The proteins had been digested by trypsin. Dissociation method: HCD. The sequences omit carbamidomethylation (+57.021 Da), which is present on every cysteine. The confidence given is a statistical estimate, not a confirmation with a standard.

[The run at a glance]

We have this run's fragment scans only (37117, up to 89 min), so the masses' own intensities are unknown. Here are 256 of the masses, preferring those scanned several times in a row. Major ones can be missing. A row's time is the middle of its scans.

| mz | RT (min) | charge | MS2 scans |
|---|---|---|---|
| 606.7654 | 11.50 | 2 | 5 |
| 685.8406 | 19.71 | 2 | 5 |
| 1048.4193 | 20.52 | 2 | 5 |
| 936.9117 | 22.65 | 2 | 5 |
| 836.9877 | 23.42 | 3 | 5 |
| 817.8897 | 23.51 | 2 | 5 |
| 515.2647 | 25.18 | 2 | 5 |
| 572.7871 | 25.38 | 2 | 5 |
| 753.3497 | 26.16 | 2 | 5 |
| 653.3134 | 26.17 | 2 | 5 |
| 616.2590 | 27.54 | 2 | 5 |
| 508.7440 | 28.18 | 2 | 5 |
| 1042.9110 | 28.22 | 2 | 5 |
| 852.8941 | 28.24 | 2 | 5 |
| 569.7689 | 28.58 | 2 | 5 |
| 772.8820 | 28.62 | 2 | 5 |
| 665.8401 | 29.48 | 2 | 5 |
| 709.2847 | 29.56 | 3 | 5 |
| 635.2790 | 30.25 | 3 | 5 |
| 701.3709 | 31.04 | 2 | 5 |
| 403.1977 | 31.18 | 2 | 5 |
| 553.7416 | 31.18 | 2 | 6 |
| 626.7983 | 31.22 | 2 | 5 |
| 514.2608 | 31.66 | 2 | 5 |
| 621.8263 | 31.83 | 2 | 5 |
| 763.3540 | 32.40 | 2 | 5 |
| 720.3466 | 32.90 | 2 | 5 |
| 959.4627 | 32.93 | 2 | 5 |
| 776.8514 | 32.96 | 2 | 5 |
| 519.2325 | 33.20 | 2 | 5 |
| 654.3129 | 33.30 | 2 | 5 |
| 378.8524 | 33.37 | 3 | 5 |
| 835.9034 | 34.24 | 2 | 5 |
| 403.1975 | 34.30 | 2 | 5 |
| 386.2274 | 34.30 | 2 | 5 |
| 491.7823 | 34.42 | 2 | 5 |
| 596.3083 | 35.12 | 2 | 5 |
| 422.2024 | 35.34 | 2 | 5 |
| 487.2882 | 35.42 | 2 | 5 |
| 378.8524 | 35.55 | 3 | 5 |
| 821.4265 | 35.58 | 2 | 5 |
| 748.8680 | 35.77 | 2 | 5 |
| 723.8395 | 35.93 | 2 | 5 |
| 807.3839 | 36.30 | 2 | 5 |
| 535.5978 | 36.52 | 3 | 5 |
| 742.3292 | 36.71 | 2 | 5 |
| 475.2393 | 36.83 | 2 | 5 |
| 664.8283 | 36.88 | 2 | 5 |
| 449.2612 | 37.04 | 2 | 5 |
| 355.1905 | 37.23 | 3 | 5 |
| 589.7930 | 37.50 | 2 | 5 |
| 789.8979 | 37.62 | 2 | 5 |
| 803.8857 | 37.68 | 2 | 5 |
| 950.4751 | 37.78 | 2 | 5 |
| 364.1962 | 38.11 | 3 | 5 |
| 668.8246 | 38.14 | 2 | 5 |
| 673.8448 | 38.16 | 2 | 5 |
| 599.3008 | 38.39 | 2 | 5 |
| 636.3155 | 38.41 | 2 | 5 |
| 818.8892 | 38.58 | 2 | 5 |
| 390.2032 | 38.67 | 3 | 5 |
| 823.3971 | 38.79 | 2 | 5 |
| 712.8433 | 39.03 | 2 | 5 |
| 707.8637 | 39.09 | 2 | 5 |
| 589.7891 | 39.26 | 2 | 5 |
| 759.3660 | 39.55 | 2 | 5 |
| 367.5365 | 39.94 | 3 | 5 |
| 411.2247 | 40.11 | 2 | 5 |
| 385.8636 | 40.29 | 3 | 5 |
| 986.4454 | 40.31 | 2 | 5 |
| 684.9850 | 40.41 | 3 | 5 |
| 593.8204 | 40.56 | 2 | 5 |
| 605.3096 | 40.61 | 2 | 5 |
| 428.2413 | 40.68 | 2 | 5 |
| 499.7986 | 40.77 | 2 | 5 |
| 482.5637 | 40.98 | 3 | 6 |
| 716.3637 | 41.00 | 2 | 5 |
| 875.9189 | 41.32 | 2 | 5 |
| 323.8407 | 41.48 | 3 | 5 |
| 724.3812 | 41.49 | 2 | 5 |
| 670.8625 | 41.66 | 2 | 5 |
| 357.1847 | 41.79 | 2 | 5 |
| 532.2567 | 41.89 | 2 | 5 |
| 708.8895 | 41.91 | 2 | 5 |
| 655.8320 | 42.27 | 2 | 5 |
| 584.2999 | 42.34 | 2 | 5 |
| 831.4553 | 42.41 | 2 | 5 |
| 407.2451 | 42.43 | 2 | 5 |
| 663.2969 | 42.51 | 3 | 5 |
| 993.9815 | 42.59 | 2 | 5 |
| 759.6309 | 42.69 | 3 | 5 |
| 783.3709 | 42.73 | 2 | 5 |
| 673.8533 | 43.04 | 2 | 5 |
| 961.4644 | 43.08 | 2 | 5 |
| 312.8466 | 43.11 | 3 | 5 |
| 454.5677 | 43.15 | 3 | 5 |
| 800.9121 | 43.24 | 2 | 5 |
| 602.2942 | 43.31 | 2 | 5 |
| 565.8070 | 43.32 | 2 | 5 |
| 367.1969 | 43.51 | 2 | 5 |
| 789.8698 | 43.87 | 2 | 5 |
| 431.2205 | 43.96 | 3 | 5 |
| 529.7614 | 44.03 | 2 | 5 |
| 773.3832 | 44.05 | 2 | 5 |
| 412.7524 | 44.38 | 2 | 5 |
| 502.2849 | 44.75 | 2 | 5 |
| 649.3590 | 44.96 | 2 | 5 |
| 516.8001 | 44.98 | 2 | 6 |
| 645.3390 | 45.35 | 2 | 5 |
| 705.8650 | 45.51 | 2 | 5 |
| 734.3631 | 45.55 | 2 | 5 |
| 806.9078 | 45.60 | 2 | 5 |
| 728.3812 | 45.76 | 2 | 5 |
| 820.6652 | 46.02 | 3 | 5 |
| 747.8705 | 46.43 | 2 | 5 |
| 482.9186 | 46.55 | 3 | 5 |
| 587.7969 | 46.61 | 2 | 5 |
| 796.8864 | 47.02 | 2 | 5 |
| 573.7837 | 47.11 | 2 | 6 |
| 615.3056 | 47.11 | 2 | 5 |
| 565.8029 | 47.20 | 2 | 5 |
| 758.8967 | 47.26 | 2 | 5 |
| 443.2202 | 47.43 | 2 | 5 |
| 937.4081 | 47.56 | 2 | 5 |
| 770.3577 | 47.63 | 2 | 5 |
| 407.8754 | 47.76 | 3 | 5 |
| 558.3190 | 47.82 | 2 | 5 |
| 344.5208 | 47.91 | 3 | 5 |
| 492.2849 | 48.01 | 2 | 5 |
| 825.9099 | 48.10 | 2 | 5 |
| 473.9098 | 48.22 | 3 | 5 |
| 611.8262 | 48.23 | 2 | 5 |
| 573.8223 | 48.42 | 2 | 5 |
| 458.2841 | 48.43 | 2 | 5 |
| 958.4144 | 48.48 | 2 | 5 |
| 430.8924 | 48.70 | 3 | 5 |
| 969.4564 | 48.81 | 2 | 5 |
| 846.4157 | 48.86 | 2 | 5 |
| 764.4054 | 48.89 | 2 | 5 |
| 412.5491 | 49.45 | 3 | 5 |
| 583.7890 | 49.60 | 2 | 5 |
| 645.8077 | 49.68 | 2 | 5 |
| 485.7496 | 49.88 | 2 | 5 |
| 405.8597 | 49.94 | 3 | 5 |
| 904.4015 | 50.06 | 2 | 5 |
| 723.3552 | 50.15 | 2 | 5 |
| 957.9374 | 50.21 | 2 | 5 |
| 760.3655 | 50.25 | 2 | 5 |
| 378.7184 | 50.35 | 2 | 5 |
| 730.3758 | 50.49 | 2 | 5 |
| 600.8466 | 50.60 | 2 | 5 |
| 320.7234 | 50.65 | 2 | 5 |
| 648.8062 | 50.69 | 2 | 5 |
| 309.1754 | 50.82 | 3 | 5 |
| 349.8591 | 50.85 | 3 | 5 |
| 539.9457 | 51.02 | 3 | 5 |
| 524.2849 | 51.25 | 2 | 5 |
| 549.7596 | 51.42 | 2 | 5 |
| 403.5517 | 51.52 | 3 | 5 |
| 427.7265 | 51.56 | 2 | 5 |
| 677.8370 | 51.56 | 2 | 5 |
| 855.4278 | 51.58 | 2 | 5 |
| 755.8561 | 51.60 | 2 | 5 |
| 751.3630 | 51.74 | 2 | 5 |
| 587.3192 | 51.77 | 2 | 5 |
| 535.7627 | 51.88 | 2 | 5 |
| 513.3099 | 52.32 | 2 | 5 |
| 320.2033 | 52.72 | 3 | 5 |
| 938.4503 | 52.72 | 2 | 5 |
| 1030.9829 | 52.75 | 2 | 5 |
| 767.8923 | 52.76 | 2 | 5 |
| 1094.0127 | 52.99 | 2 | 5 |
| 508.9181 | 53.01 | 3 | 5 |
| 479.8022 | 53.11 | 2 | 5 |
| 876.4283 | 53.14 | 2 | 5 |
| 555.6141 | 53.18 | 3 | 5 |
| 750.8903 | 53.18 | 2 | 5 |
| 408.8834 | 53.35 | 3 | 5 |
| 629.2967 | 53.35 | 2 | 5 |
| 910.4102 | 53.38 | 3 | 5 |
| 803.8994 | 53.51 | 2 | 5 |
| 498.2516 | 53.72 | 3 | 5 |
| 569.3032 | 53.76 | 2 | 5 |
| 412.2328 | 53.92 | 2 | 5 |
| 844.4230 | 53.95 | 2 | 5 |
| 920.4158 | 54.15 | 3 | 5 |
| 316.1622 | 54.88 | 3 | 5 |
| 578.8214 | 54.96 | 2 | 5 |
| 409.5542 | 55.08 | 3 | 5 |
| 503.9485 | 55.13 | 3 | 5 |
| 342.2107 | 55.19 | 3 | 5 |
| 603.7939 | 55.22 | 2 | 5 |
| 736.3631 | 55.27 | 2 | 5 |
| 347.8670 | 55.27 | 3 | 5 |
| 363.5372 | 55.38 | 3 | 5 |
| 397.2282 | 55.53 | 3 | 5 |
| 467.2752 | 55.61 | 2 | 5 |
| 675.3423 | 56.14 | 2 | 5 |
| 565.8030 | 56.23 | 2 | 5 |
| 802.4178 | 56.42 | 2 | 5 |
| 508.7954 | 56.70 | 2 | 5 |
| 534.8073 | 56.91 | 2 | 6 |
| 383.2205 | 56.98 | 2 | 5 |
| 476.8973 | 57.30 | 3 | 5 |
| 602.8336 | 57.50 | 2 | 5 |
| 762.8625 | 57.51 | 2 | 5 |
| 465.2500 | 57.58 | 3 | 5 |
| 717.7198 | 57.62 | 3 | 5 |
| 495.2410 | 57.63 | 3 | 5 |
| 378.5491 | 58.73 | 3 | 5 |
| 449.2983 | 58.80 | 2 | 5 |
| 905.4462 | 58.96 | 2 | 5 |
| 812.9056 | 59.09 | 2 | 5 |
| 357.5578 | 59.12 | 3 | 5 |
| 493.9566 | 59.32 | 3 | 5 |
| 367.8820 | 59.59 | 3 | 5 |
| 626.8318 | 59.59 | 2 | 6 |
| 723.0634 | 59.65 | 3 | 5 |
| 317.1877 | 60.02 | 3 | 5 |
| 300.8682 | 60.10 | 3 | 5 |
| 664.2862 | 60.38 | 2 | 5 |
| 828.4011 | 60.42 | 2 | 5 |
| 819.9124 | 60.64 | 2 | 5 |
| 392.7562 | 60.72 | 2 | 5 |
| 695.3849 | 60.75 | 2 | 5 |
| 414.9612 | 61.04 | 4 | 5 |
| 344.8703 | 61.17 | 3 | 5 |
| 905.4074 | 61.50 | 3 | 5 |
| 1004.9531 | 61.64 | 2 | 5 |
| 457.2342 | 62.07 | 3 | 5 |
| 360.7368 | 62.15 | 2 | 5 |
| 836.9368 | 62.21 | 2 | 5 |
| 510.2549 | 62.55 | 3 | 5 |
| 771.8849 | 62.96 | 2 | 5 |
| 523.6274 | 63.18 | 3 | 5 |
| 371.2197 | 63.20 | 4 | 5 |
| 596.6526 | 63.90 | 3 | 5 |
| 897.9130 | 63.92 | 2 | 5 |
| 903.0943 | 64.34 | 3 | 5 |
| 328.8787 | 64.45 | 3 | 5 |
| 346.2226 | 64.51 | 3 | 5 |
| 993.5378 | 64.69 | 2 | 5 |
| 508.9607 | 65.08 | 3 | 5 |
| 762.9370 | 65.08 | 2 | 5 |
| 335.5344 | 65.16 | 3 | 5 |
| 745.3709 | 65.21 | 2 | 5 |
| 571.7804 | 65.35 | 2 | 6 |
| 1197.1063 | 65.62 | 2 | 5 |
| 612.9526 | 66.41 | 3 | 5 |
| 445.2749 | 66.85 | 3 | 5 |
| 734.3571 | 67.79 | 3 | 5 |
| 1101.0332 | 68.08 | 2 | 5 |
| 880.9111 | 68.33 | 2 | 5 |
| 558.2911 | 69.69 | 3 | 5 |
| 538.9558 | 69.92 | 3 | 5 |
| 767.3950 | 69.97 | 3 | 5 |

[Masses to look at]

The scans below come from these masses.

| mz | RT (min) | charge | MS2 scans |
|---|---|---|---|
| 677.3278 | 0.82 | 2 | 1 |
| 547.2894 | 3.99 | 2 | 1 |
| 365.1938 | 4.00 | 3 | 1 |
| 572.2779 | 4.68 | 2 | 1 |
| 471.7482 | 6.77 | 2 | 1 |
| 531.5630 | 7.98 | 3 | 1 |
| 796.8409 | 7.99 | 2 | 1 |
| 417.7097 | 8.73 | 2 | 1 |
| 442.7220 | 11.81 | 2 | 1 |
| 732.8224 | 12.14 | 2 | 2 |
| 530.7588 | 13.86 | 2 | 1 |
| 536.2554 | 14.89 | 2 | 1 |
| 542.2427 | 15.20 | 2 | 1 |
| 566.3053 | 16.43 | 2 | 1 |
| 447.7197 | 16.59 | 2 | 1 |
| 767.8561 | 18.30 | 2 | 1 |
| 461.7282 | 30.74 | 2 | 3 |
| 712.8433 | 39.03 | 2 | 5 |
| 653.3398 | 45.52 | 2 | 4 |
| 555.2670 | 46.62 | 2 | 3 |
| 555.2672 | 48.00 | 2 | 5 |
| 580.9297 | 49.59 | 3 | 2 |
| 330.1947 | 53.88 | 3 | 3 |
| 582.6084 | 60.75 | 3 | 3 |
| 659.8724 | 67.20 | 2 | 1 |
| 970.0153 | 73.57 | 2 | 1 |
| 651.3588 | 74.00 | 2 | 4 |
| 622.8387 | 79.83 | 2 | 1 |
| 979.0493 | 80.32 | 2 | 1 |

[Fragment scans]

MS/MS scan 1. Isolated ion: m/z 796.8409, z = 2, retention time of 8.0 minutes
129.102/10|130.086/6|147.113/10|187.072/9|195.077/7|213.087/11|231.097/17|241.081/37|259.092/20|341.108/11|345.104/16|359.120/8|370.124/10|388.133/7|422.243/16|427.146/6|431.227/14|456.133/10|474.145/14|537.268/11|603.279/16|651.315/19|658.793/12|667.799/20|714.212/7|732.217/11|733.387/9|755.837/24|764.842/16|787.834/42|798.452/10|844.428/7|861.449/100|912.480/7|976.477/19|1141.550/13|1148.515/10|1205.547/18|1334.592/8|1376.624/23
Best hit: EEEGGDDPLNDM[Oxidation]KK (99%)
Labelled peaks:
  861.449 y7
  787.834 precursor-H2O++
  241.081 b2-H2O
  667.799 y12++
  259.092 b2
  651.315 y5
  976.477 y8
  1205.547 y11
  231.097 a2
  764.842 precursor-CH4SO++
  422.243 y3
  603.279 y11++
  345.104 internal GGDD
  431.227 y7++
  1141.550 y11-CH4SO
  658.793 y12-H2O++
  213.087 internal DP
  537.268 y4
  147.113 y1
  129.102 y1-H2O
  1148.515 y10
  370.124 b3-H2O
  187.072 internal EG
  1334.592 y12
  359.120 internal EGGD
  912.480 y8-CH4SO
  388.133 b3
  714.212 b7-H2O
  844.428 y7-NH3
  427.146 b4-H2O
  130.086 y1-NH3

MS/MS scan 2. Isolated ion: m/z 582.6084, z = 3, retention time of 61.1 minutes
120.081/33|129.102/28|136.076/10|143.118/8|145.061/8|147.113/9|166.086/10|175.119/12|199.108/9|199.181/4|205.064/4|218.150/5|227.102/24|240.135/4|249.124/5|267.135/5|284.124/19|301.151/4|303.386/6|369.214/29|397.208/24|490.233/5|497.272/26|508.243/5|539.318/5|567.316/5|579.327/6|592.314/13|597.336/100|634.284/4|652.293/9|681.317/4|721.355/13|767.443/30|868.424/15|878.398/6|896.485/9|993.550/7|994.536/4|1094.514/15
Best hit: GSSEKYPEFECTLAK (99%)
Labelled peaks:
  120.081 F immonium
  129.102 y1-H2O
  868.424 y7
  1094.514 y9
  721.355 y6
  592.314 y5
  136.076 Y immonium
  147.113 y1
  652.293 b6
  145.061 b2
  878.398 b8
  508.243 internal SEKY
  490.233 y8-H2O++
  218.150 y2
  634.284 b6-H2O
Probable second peptide in the scan: GLPEGIPPLDR (2+), giving y1 175.119, b4 397.208, b6 567.316, y5 597.336, y7 767.443, y8 896.485

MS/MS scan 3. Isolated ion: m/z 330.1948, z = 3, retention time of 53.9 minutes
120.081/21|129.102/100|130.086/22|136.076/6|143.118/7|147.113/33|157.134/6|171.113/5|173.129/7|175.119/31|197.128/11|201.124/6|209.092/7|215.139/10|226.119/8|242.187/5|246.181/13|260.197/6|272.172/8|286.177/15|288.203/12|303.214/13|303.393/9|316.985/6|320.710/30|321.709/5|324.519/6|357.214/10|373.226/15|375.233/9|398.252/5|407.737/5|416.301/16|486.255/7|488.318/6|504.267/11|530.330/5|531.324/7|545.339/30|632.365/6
Best hit: KDLEKEVK (90%)
Labelled peaks:
  129.102 y1-H2O
  147.113 y1
  130.086 y1-NH3
  373.226 y6++
  246.181 y2
  357.214 b3
  226.119 b2-H2O
  486.255 b4
  324.519 precursor-NH3+++
  632.365 y5

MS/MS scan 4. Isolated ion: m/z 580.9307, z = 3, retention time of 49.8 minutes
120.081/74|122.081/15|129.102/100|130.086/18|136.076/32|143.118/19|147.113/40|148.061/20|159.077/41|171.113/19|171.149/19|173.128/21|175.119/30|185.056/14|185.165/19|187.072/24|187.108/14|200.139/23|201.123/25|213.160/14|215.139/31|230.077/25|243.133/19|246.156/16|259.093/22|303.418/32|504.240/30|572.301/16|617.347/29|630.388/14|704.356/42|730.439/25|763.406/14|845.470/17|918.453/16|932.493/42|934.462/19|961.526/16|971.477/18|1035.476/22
Best hit: DAFEKDPSM[Oxidation]SLEEAR (90%)
Labelled peaks:
  120.081 F immonium
  704.356 y6
  159.077 a2
  504.240 y4
  175.119 y1
  187.072 b2
  1035.476 y9
  971.477 y9-CH4SO
  246.156 y2

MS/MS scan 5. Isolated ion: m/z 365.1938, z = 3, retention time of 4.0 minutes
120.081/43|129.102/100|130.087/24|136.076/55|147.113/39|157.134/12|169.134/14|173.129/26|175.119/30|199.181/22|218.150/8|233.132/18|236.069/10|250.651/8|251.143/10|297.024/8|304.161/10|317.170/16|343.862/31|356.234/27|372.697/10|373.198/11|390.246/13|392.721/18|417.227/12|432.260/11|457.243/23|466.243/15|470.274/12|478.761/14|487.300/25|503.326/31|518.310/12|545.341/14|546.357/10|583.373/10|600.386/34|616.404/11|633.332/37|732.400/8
Best hit: M[Oxidation]LTVDQSKR (99%)
Labelled peaks:
  633.332 y5
  343.862 precursor-CH4SO+++
  175.119 y1
  233.132 a2
  317.170 y5++
  390.246 y3
  518.310 y4
  417.227 y7++
  251.143 y4-NH3++
  732.400 y6
  250.651 y4-H2O++

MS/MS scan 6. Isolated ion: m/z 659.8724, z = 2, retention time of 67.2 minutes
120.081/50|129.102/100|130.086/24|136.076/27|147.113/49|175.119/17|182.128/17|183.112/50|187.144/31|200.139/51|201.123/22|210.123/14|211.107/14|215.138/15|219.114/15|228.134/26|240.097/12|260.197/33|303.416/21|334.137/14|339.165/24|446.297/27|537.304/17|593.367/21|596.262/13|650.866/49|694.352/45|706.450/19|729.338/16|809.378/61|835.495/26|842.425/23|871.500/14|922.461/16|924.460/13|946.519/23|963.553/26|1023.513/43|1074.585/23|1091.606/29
Best hit: QVQQELFSVLK (99%)
Labelled peaks:
  129.102 y1-H2O
  200.139 a2
  120.081 F immonium
  147.113 y1
  650.866 precursor-H2O++
  260.197 y2
  1091.606 y9
  446.297 y4
  228.134 b2
  835.495 y7
  963.553 y8
  130.086 y1-NH3
  339.165 b3-NH3
  946.519 y8-NH3
  1074.585 y9-NH3
  593.367 y5
  706.450 y6
  537.304 y9-H2O++
  210.123 b2-H2O
  211.107 b2-NH3
  596.262 b5-NH3

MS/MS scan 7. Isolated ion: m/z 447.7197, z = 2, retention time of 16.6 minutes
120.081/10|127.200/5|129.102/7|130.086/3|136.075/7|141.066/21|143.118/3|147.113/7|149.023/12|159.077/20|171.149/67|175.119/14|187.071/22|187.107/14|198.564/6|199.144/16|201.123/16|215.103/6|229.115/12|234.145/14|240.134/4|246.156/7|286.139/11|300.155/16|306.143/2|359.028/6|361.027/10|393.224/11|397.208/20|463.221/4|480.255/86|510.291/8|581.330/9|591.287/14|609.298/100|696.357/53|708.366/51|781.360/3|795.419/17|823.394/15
Best hit: ADVESFAR (99%)
Labelled peaks:
  609.298 y5
  480.255 y4
  708.366 y6
  187.071 b2
  159.077 a2
  823.394 y7
  175.119 y1
  187.107 internal DV-CO
  591.287 y5-H2O
  286.139 b3
  393.224 y3
  120.081 F immonium
  246.156 y2
  215.103 internal DV
  463.221 internal VESF
  306.143 internal SFA
Probable second peptide in the scan: VVDALYSK (2+), giving y1 147.113, b2 199.144, y2 234.145, y3 397.208, y4 510.291, y5 581.330, y6 696.357, y7 795.419

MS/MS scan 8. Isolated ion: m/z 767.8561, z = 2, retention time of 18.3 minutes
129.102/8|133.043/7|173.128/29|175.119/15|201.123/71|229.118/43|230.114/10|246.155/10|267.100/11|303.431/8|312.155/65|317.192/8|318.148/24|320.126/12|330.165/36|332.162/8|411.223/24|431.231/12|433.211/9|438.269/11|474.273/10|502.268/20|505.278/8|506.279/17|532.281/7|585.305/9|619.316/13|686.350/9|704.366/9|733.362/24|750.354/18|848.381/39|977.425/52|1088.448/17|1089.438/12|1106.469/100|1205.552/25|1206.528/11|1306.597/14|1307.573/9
Best hit: DITVEEDNSNTAAR (99%)
Labelled peaks:
  1106.469 y10
  201.123 a2
  312.155 b3-H2O
  977.425 y9
  229.118 b2
  848.381 y8
  330.165 b3
  1205.552 y11
  733.362 y7
  411.223 b4-H2O
  1088.448 y10-H2O
  175.119 y1
  1306.597 y12
  619.316 y6
  1089.438 y10-NH3
  246.155 y2
  317.192 y3
  532.281 y5

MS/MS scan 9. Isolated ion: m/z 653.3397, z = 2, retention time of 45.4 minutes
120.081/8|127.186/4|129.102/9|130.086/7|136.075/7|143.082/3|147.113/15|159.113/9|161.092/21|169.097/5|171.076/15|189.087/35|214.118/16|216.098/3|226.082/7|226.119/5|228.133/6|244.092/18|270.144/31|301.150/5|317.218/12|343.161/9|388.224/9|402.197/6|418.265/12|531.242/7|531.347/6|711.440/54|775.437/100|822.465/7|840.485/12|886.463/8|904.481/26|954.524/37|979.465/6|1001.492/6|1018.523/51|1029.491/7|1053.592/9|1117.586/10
Best hit: TSVNEPM[Oxidation]LTGIK (99%)
Labelled peaks:
  775.437 y7
  711.440 y7-CH4SO
  1018.523 y9
  954.524 y9-CH4SO
  189.087 b2
  270.144 b3-H2O
  904.481 y8
  161.092 a2
  244.092 internal NE
  214.118 internal VN
  171.076 b2-H2O
  147.113 y1
  418.265 y4
  317.218 y3
  840.485 y8-CH4SO
  1117.586 y10
  129.102 y1-H2O
  343.161 internal VNE
  1053.592 y10-CH4SO
  388.224 y7++
  886.463 y8-H2O
  226.082 internal NE-H2O
  531.242 b5
  130.086 y1-NH3
  402.197 b4
  1001.492 y9-NH3
  531.347 y5
  301.150 internal SVN
  216.098 internal NE-CO

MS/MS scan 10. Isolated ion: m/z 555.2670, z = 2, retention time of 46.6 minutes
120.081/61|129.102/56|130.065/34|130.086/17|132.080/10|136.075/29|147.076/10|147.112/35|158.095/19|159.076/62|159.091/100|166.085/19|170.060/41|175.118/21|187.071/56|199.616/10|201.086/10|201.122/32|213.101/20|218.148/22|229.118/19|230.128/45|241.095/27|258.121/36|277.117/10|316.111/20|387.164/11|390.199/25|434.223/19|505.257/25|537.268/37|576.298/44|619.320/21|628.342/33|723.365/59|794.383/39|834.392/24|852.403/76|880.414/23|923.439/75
Best hit: WAEFAASEAK (99%)
Labelled peaks:
  159.091 W immonium
  852.403 y8
  923.439 y9
  159.076 internal AS
  120.081 F immonium
  723.365 y7
  129.102 y1-H2O
  230.128 a2
  576.298 y6
  258.121 b2
  147.112 y1
  201.122 y2-NH3
  505.257 y5
  834.392 y8-H2O
  218.148 y2
  434.223 y4
  130.086 y1-NH3
  387.164 b3
  201.086 internal AE
  277.117 internal EF

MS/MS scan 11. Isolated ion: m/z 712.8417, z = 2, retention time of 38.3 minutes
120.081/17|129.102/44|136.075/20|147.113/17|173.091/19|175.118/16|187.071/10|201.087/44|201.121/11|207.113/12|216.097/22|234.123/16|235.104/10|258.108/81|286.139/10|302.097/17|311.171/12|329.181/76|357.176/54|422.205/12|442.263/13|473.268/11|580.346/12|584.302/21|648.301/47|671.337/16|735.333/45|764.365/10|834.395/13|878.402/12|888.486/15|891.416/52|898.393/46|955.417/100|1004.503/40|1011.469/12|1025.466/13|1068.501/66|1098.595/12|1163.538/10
Best hit: AEGVIGYSPEGM[Oxidation]AK (99%)
Labelled peaks:
  955.417 y9
  258.108 b3
  329.181 a4
  1068.501 y10
  357.176 b4
  891.416 y9-CH4SO
  648.301 y6
  898.393 y8
  735.333 y7
  129.102 y1-H2O
  201.087 b2
  1004.503 y10-CH4SO
  584.302 y6-CH4SO
  136.075 Y immonium
  173.091 a2
  147.113 y1
  671.337 y7-CH4SO
  834.395 y8-CH4SO
  422.205 y4
  201.121 y2-NH3
  286.139 internal EGV
  187.071 internal EG

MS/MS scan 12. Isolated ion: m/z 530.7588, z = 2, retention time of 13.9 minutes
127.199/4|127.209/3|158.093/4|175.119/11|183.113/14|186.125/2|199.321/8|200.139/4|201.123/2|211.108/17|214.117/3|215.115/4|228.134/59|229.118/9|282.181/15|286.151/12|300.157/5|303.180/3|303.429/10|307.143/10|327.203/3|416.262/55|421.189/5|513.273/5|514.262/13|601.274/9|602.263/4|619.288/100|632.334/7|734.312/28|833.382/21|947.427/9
Best hit: LNVDPTNCK (98%)
Labelled peaks:
  619.288 y5
  228.134 b2
  734.312 y6
  833.382 y7
  211.108 b2-NH3
  307.143 y2
  601.274 y5-H2O
  947.427 y8
  421.189 y3
  200.139 a2
  602.263 y5-NH3
  327.203 b3
  214.117 internal NV
  186.125 internal NV-CO

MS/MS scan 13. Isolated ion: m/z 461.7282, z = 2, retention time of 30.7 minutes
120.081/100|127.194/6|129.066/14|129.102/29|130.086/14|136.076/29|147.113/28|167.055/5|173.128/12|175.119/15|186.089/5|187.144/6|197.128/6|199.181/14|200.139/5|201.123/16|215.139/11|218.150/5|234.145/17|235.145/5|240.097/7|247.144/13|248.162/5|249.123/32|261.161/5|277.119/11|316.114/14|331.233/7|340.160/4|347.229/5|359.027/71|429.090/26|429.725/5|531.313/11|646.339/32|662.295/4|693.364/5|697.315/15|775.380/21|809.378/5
Best hit: FEDAELAK (95%)
Labelled peaks:
  120.081 F immonium
  646.339 y6
  249.123 a2
  129.102 y1-H2O
  147.113 y1
  775.380 y7
  201.123 y2-NH3
  130.086 y1-NH3
  316.114 internal EDA
  531.313 y5
  277.119 b2
  331.233 y3
  218.150 y2
  200.139 y2-H2O

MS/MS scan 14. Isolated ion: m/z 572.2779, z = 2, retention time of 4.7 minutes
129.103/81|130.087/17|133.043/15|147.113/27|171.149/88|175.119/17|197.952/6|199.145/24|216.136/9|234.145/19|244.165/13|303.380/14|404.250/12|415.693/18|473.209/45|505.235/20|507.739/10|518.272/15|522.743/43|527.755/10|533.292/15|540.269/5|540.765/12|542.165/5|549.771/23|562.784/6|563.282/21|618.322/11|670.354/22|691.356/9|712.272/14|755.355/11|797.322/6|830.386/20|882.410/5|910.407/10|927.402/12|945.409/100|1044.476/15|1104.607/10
Best hit: VVDCHEGLSK (99%)
Labelled peaks:
  945.409 y8
  171.149 a2
  129.103 y1-H2O
  473.209 y8++
  522.743 y9++
  147.113 y1
  199.145 b2
  670.354 y6
  830.386 y7
  234.145 y2
  415.693 y7++
  130.087 y1-NH3
  1044.476 y9
  533.292 y5
  133.043 C(cam) immonium
  404.250 y4
  927.402 y8-H2O
  910.407 b8
  216.136 y2-H2O
  797.322 b7
  542.165 internal DCHE
  882.410 a8

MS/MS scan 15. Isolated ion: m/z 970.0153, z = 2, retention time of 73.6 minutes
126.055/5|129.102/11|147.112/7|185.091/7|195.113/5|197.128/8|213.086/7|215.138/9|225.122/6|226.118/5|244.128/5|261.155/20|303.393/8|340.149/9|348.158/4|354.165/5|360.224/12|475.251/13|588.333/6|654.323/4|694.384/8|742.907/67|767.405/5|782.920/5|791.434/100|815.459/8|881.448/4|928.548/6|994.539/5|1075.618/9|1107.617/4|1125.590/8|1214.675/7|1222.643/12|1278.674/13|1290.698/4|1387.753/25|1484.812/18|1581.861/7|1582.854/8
Best hit: EIDPPPSQFINLLDVNK (99%)
Labelled peaks:
  791.434 y14++
  742.907 y13++
  1387.753 y12
  261.155 y2
  1484.812 y13
  475.251 y4
  360.224 y3
  129.102 y1-H2O
  340.149 b3-H2O
  215.138 a2
  1075.618 y9
  694.384 y12++
  1582.854 y14 isotope
  815.459 y7
  185.091 internal PS
  1581.861 y14
  147.112 y1
  213.086 internal DP
  588.333 y5
  225.122 b2-H2O
  928.548 y8
  195.113 internal PP
  244.128 y2-NH3
  782.920 y14-NH3++
  1290.698 y11
  654.323 internal PPPSQF

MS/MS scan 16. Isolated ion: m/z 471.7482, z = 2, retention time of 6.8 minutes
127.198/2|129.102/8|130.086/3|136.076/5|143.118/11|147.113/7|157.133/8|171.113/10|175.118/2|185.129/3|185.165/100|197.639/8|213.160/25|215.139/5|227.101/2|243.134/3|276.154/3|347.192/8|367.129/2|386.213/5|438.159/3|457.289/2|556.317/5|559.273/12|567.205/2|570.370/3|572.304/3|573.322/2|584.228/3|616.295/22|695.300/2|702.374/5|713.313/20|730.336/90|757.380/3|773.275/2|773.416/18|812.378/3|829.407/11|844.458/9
Best hit: LVNGPDAEK (99%)
Labelled peaks:
  185.165 a2
  730.336 y7
  213.160 b2
  616.295 y6
  713.313 y7-NH3
  559.273 y5
  829.407 y8
  129.102 y1-H2O
  347.192 y3
  147.113 y1
  812.378 y8-NH3
  130.086 y1-NH3
  276.154 y2

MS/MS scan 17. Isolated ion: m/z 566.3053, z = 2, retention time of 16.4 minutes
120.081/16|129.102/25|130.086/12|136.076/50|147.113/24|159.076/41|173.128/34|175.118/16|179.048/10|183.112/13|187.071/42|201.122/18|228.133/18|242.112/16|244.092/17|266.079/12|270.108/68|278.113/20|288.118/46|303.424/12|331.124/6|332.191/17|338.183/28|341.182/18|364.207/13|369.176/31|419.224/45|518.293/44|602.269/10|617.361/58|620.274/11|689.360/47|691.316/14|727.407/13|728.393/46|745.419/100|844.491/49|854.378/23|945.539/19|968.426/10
Best hit: DATVQVVSGQK (99%)
Labelled peaks:
  745.419 y7
  270.108 b3-H2O
  617.361 y6
  844.491 y8
  728.393 y7-NH3
  288.118 b3
  419.224 y4
  518.293 y5
  187.071 b2
  159.076 a2
  173.128 internal TV-CO
  369.176 b4-H2O
  129.102 y1-H2O
  147.113 y1
  945.539 y9
  201.122 internal TV
  228.133 internal VQ
  332.191 y3
  727.407 y7-H2O
  183.112 internal TV-H2O
  364.207 y7-H2O++
  130.086 y1-NH3

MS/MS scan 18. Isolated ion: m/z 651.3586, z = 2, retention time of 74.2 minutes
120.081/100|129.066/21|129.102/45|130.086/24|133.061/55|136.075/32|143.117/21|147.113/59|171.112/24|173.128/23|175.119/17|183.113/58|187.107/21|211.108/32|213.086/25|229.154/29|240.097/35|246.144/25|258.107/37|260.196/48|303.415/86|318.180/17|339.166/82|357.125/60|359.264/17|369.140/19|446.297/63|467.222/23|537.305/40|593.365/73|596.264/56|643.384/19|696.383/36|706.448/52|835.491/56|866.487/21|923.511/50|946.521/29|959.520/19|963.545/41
Against scan 6, this peptide measures about 17.03 Da lighter. Recurring here: scan 6's y1, y2, y4, y5, y6, y7 and y8. Shifted by that mass: that scan's b2 to 211.108.
Best hit: [Gln->pyro-Glu]-QVQQELFSVLK (99%)
Labelled peaks:
  120.081 F immonium
  339.166 b3
  593.365 y5
  446.297 y4
  147.113 y1
  183.113 a2
  596.264 b5
  835.491 y7
  706.448 y6
  260.196 y2
  129.102 y1-H2O
  963.545 y8
  537.305 y9-H2O++
  258.107 internal QE
  240.097 internal QE-H2O
  211.108 b2
  946.521 y8-NH3
  130.086 y1-NH3
  467.222 b4
  187.107 internal SV
  359.264 y3

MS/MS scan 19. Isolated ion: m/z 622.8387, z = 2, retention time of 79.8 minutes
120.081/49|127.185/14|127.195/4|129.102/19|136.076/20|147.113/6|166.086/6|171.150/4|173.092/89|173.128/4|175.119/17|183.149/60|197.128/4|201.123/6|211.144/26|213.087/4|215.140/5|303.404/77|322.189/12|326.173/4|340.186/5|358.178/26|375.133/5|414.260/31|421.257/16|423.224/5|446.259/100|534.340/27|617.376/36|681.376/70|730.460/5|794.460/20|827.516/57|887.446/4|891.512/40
Best hit: [Gln->pyro-Glu]-QEIPIM[Oxidation]IVFR (99%)
Labelled peaks:
  446.259 y7++
  681.376 y5
  183.149 internal IP-CO
  827.516 y7-CH4SO
  120.081 F immonium
  891.512 y7
  617.376 y5-CH4SO
  414.260 y7-CH4SO++
  534.340 y4
  211.144 internal IP
  358.178 internal PIM[Oxidation]
  794.460 y6
  175.119 y1
  421.257 y3
  322.189 y2
  730.460 y6-CH4SO
  340.186 internal EIP
  213.087 a2
  326.173 a3

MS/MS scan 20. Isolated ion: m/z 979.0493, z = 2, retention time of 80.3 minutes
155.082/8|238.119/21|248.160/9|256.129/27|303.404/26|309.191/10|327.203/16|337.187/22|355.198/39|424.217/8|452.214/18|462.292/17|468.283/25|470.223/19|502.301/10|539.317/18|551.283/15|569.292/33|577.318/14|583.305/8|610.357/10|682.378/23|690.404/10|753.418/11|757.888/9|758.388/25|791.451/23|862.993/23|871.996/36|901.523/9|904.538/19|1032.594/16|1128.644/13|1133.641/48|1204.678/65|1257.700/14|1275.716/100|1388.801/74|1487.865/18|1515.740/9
Best hit: no peptide assigned

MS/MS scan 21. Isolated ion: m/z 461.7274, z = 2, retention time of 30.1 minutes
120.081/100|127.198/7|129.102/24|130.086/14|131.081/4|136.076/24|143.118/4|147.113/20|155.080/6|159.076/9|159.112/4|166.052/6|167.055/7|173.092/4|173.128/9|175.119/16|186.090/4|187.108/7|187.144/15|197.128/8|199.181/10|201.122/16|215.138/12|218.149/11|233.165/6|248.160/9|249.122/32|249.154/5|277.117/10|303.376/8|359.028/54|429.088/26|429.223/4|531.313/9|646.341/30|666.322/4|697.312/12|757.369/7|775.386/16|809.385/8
The same precursor as scan 13. The peaks in common include scan 13's b2, y1, y2, y5, y6 and y7.
Best hit: FEDAELAK (90%)
Labelled peaks:
  120.081 F immonium
  249.122 a2
  646.341 y6
  129.102 y1-H2O
  147.113 y1
  775.386 y7
  201.122 y2-NH3
  130.086 y1-NH3
  218.149 y2
  277.117 b2
  531.313 y5
  757.369 y7-H2O

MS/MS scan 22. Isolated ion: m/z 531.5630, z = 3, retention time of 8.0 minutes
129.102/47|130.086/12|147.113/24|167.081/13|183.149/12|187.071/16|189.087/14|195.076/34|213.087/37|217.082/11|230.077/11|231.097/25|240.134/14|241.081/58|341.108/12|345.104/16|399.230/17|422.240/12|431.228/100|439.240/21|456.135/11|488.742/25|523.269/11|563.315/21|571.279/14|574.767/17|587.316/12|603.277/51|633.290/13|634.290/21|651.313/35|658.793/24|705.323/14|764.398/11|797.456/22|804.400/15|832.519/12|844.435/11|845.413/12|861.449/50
Same neutral mass as scan 1, at another charge and at about the same time. Shared peaks include that scan's y1, y3, y5, y7, y7++ and y11++.
Best hit: EEEGGDDPLNDM[Oxidation]KK (99%)
Labelled peaks:
  431.228 y7++
  241.081 b2-H2O
  603.277 y11++
  861.449 y7
  129.102 y1-H2O
  213.087 internal DP
  651.313 y5
  488.742 y8++
  231.097 a2
  658.793 y12-H2O++
  147.113 y1
  797.456 y7-CH4SO
  634.290 y5-NH3
  574.767 y10++
  399.230 y7-CH4SO++
  187.071 internal EG
  345.104 internal GGDD
  571.279 y11-CH4SO++
  587.316 y5-CH4SO
  422.240 y3
  130.086 y1-NH3
  230.077 internal ND
  764.398 y6

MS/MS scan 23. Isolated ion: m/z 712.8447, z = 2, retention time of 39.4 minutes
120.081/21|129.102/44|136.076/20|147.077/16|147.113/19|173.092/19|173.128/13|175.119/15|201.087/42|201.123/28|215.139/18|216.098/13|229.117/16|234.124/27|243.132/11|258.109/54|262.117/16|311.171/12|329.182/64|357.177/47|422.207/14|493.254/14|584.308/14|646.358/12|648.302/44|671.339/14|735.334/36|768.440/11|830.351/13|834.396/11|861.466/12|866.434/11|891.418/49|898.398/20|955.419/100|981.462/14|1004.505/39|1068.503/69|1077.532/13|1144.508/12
Same precursor as scan 11. Shared peaks include that scan's b4, y1, y4, y6, y7, y8, y9 and y10.
Best hit: AEGVIGYSPEGM[Oxidation]AK (99%)
Labelled peaks:
  955.419 y9
  1068.503 y10
  329.182 a4
  258.109 b3
  891.418 y9-CH4SO
  357.177 b4
  648.302 y6
  129.102 y1-H2O
  201.087 b2
  1004.505 y10-CH4SO
  735.334 y7
  201.123 y2-NH3
  898.398 y8
  136.076 Y immonium
  173.092 a2
  147.113 y1
  422.207 y4
  584.308 y6-CH4SO
  671.339 y7-CH4SO
  834.396 y8-CH4SO

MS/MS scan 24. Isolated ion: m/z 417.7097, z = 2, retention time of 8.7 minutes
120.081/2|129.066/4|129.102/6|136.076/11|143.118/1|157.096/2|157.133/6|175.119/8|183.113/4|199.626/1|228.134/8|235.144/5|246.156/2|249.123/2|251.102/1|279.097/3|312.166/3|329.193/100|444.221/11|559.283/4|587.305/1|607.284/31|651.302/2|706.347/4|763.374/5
Best hit: AGVYDPGR (99%)
Labelled peaks:
  329.193 y3
  607.284 y5
  444.221 y4
  136.076 Y immonium
  228.134 b3
  175.119 y1
  129.102 internal GV-CO
  763.374 y7
  129.066 b2
  706.347 y6
  312.166 y3-NH3
  279.097 internal YD
  157.096 internal GV
  251.102 internal YD-CO

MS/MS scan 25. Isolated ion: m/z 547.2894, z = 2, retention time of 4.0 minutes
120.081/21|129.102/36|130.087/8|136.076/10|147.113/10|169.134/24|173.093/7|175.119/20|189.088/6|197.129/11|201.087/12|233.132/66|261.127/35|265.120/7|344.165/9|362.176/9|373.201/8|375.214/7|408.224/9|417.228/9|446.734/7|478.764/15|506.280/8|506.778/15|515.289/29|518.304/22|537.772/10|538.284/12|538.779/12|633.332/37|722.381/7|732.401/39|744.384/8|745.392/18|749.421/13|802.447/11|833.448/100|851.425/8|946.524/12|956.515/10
The same neutral mass as scan 5, at another charge and at about the same time. Shared peaks include scan 5's y1, y4, y5, y6 and y7++.
Best hit: M[Oxidation]LTVDQSKR (99%)
Labelled peaks:
  833.448 y7
  233.132 a2
  732.401 y6
  633.332 y5
  261.127 b2
  515.289 precursor-CH4SO++
  518.304 y4
  175.119 y1
  538.284 precursor-H2O++
  538.779 precursor-NH3++
  197.129 b2-CH4SO
  362.176 b3
  408.224 y7-H2O++
  344.165 b3-H2O
  417.228 y7++

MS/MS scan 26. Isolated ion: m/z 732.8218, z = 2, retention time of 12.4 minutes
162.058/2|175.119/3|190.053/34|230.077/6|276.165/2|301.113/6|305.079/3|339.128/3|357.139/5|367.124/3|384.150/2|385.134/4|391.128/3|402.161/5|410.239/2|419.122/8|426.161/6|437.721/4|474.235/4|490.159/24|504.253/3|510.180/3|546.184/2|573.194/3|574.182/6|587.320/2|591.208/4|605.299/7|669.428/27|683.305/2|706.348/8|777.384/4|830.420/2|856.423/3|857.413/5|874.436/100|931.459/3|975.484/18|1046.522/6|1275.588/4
Best hit: [Acetyl]-M[Oxidation]DNATPATTNNTR (99%)
Labelled peaks:
  874.436 y8
  190.053 b1
  490.159 b4
  975.484 y9
  419.122 b3
  706.348 y6
  605.299 y5
  301.113 internal DNA
  574.182 b5-NH3
  1046.522 y10
  426.161 b4-CH4SO
  230.077 internal DN
  857.413 y8-NH3
  402.161 internal DNAT
  1275.588 y12
  591.208 b5
  777.384 y7
  437.721 y8++
  856.423 y8-H2O
  175.119 y1
  504.253 y4
  391.128 a3
  573.194 b5-H2O
  305.079 b2
  162.058 a1
  276.165 y2

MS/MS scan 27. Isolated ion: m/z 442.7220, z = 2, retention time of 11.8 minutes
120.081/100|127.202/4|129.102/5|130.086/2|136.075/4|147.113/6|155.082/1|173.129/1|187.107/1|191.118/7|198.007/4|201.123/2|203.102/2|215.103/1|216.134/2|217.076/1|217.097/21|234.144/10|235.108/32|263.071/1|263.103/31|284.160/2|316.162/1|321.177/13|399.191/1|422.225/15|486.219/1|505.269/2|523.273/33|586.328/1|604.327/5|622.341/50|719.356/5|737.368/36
Best hit: FDVTTSSK (99%)
Labelled peaks:
  120.081 F immonium
  622.341 y6
  737.368 y7
  523.273 y5
  235.108 a2
  263.103 b2
  422.225 y4
  321.177 y3
  234.144 y2
  147.113 y1
  129.102 y1-H2O
  719.356 y7-H2O
  604.327 y6-H2O
  130.086 y1-NH3
  216.134 y2-H2O
  201.123 internal VT
  203.102 y4-NH3++
  173.129 internal VT-CO
  215.103 internal DV
  187.107 internal DV-CO

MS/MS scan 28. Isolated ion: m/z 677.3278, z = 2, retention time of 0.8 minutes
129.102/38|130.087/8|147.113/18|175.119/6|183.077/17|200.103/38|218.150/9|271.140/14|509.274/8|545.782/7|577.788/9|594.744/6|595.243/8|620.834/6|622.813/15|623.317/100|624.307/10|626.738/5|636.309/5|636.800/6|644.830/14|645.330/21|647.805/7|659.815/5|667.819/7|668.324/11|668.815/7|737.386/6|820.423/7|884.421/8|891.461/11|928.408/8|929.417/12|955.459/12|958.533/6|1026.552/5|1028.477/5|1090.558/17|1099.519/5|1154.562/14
Best hit: AQAQAM[Oxidation]LDSM[Oxidation]KK (99%)
Labelled peaks:
  129.102 y1-H2O
  200.103 b2
  645.330 precursor-CH4SO++
  147.113 y1
  183.077 b2-NH3
  1090.558 y10-CH4SO
  271.140 b3
  1154.562 y10
  955.459 y8
  891.461 y8-CH4SO
  668.324 precursor-H2O++
  624.307 y5
  509.274 y4
  130.087 y1-NH3
  884.421 y7
  820.423 y7-CH4SO
  668.815 precursor-NH3++
  737.386 y6

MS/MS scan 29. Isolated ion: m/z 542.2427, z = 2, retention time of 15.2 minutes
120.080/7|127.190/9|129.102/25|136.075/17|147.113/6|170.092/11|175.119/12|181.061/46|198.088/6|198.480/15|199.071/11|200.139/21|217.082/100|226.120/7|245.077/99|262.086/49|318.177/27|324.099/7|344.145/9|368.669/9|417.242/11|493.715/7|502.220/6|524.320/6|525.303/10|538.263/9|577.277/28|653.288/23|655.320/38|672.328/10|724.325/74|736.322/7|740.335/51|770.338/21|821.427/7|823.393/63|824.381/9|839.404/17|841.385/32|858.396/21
Best hit: DEVYCVGNK (99%)
Labelled peaks:
  217.082 a2
  245.077 b2
  740.335 y6
  577.277 y5
  318.177 y3
  129.102 y1-H2O
  136.075 Y immonium
  839.404 y7
  417.242 y4
  344.145 b3
  147.113 y1

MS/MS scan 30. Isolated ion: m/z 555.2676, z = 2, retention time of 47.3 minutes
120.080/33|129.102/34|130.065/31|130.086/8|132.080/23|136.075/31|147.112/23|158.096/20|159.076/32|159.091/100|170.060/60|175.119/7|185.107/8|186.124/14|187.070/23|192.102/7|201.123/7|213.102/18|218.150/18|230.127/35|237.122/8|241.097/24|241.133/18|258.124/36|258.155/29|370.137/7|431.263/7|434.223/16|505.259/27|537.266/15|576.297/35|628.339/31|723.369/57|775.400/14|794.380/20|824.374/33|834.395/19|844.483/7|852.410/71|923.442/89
Same precursor as scan 10. Shared peaks include that scan's y1, y2, y4, y5, y6, y7, y8 and y9.
Best hit: WAEFAASEAK (99%)
Labelled peaks:
  159.091 W immonium
  923.442 y9
  852.410 y8
  723.369 y7
  258.124 b2
  576.297 y6
  230.127 a2
  129.102 y1-H2O
  120.080 F immonium
  159.076 internal AS
  505.259 y5
  147.112 y1
  834.395 y8-H2O
  218.150 y2
  434.223 y4
  130.086 y1-NH3
  201.123 y2-NH3

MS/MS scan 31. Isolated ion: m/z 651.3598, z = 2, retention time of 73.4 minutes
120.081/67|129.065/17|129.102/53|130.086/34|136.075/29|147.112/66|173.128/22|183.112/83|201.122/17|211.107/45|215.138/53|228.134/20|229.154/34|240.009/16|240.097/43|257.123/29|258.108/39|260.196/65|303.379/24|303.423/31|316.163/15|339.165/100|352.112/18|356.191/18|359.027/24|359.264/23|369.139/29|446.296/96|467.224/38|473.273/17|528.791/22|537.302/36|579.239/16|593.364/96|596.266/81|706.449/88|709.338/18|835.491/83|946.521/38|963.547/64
Same precursor as scan 18. The peaks in common include scan 18's y1, y2, y3, y4, y5, y6, y7 and y8.
Best hit: [Gln->pyro-Glu]-QVQQELFSVLK (99%)
Labelled peaks:
  339.165 b3
  593.364 y5
  446.296 y4
  706.449 y6
  183.112 a2
  835.491 y7
  596.266 b5
  120.081 F immonium
  147.112 y1
  260.196 y2
  963.547 y8
  129.102 y1-H2O
  211.107 b2
  240.097 internal QE-H2O
  258.108 internal QE
  467.224 b4
  946.521 y8-NH3
  537.302 y9-H2O++
  130.086 y1-NH3
  257.123 internal QQ
  359.264 y3
  228.134 internal VQ
  356.191 internal VQQ
  473.273 y8-H2O++
  579.239 b5-NH3

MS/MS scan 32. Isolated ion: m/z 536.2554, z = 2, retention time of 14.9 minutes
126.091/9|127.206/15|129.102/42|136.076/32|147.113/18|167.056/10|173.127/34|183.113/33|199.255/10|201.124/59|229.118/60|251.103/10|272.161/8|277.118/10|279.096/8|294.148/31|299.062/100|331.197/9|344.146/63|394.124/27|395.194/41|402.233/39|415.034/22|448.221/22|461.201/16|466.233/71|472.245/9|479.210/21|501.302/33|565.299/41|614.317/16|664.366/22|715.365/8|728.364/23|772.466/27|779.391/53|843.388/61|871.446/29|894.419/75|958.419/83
Best hit: LDDYVATM[Oxidation]K (95%); alternatively IDDYVATM[Oxidation]K (5%)
Labelled peaks for the first candidate:
  958.419 y8
  894.419 y8-CH4SO
  466.233 y4
  344.146 b3
  843.388 y7
  229.118 b2
  201.124 a2
  779.391 y7-CH4SO
  129.102 y1-H2O
  565.299 y5
  395.194 y3
  402.233 y4-CH4SO
  501.302 y5-CH4SO
  136.076 Y immonium
  294.148 y2
  394.124 internal DDY
  728.364 y6
  664.366 y6-CH4SO
  448.221 y4-H2O
  147.113 y1
  277.118 y2-NH3
  251.103 internal DY-CO
  331.197 y3-CH4SO
  272.161 internal VAT
  279.096 internal DY

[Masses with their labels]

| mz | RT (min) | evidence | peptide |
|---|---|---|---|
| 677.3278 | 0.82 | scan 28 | AQAQAM[Oxidation]LDSM[Oxidation]KK |
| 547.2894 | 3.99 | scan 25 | M[Oxidation]LTVDQSKR |
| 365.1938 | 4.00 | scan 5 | M[Oxidation]LTVDQSKR |
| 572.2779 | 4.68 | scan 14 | VVDCHEGLSK |
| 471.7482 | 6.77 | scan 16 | LVNGPDAEK |
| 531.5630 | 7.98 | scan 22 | EEEGGDDPLNDM[Oxidation]KK |
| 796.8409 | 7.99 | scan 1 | EEEGGDDPLNDM[Oxidation]KK |
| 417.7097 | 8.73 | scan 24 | AGVYDPGR |
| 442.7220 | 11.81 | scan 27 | FDVTTSSK |
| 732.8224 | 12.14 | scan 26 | [Acetyl]-M[Oxidation]DNATPATTNNTR |
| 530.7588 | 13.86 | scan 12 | LNVDPTNCK |
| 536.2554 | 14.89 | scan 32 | LDDYVATM[Oxidation]K |
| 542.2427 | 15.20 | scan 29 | DEVYCVGNK |
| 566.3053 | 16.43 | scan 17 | DATVQVVSGQK |
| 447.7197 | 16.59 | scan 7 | ADVESFAR |
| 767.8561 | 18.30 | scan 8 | DITVEEDNSNTAAR |
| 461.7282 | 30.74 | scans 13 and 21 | FEDAELAK |
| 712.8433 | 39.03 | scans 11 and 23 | AEGVIGYSPEGM[Oxidation]AK |
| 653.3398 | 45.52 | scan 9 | TSVNEPM[Oxidation]LTGIK |
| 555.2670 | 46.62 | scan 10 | WAEFAASEAK |
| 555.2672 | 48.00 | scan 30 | WAEFAASEAK |
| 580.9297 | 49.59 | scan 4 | DAFEKDPSM[Oxidation]SLEEAR |
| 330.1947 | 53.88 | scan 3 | KDLEKEVK |
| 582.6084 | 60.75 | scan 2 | GSSEKYPEFECTLAK |
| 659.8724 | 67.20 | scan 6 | QVQQELFSVLK |
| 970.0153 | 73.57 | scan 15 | EIDPPPSQFINLLDVNK |
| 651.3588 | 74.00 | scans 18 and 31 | [Gln->pyro-Glu]-QVQQELFSVLK |
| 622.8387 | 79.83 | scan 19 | [Gln->pyro-Glu]-QEIPIM[Oxidation]IVFR |
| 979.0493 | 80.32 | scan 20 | no label |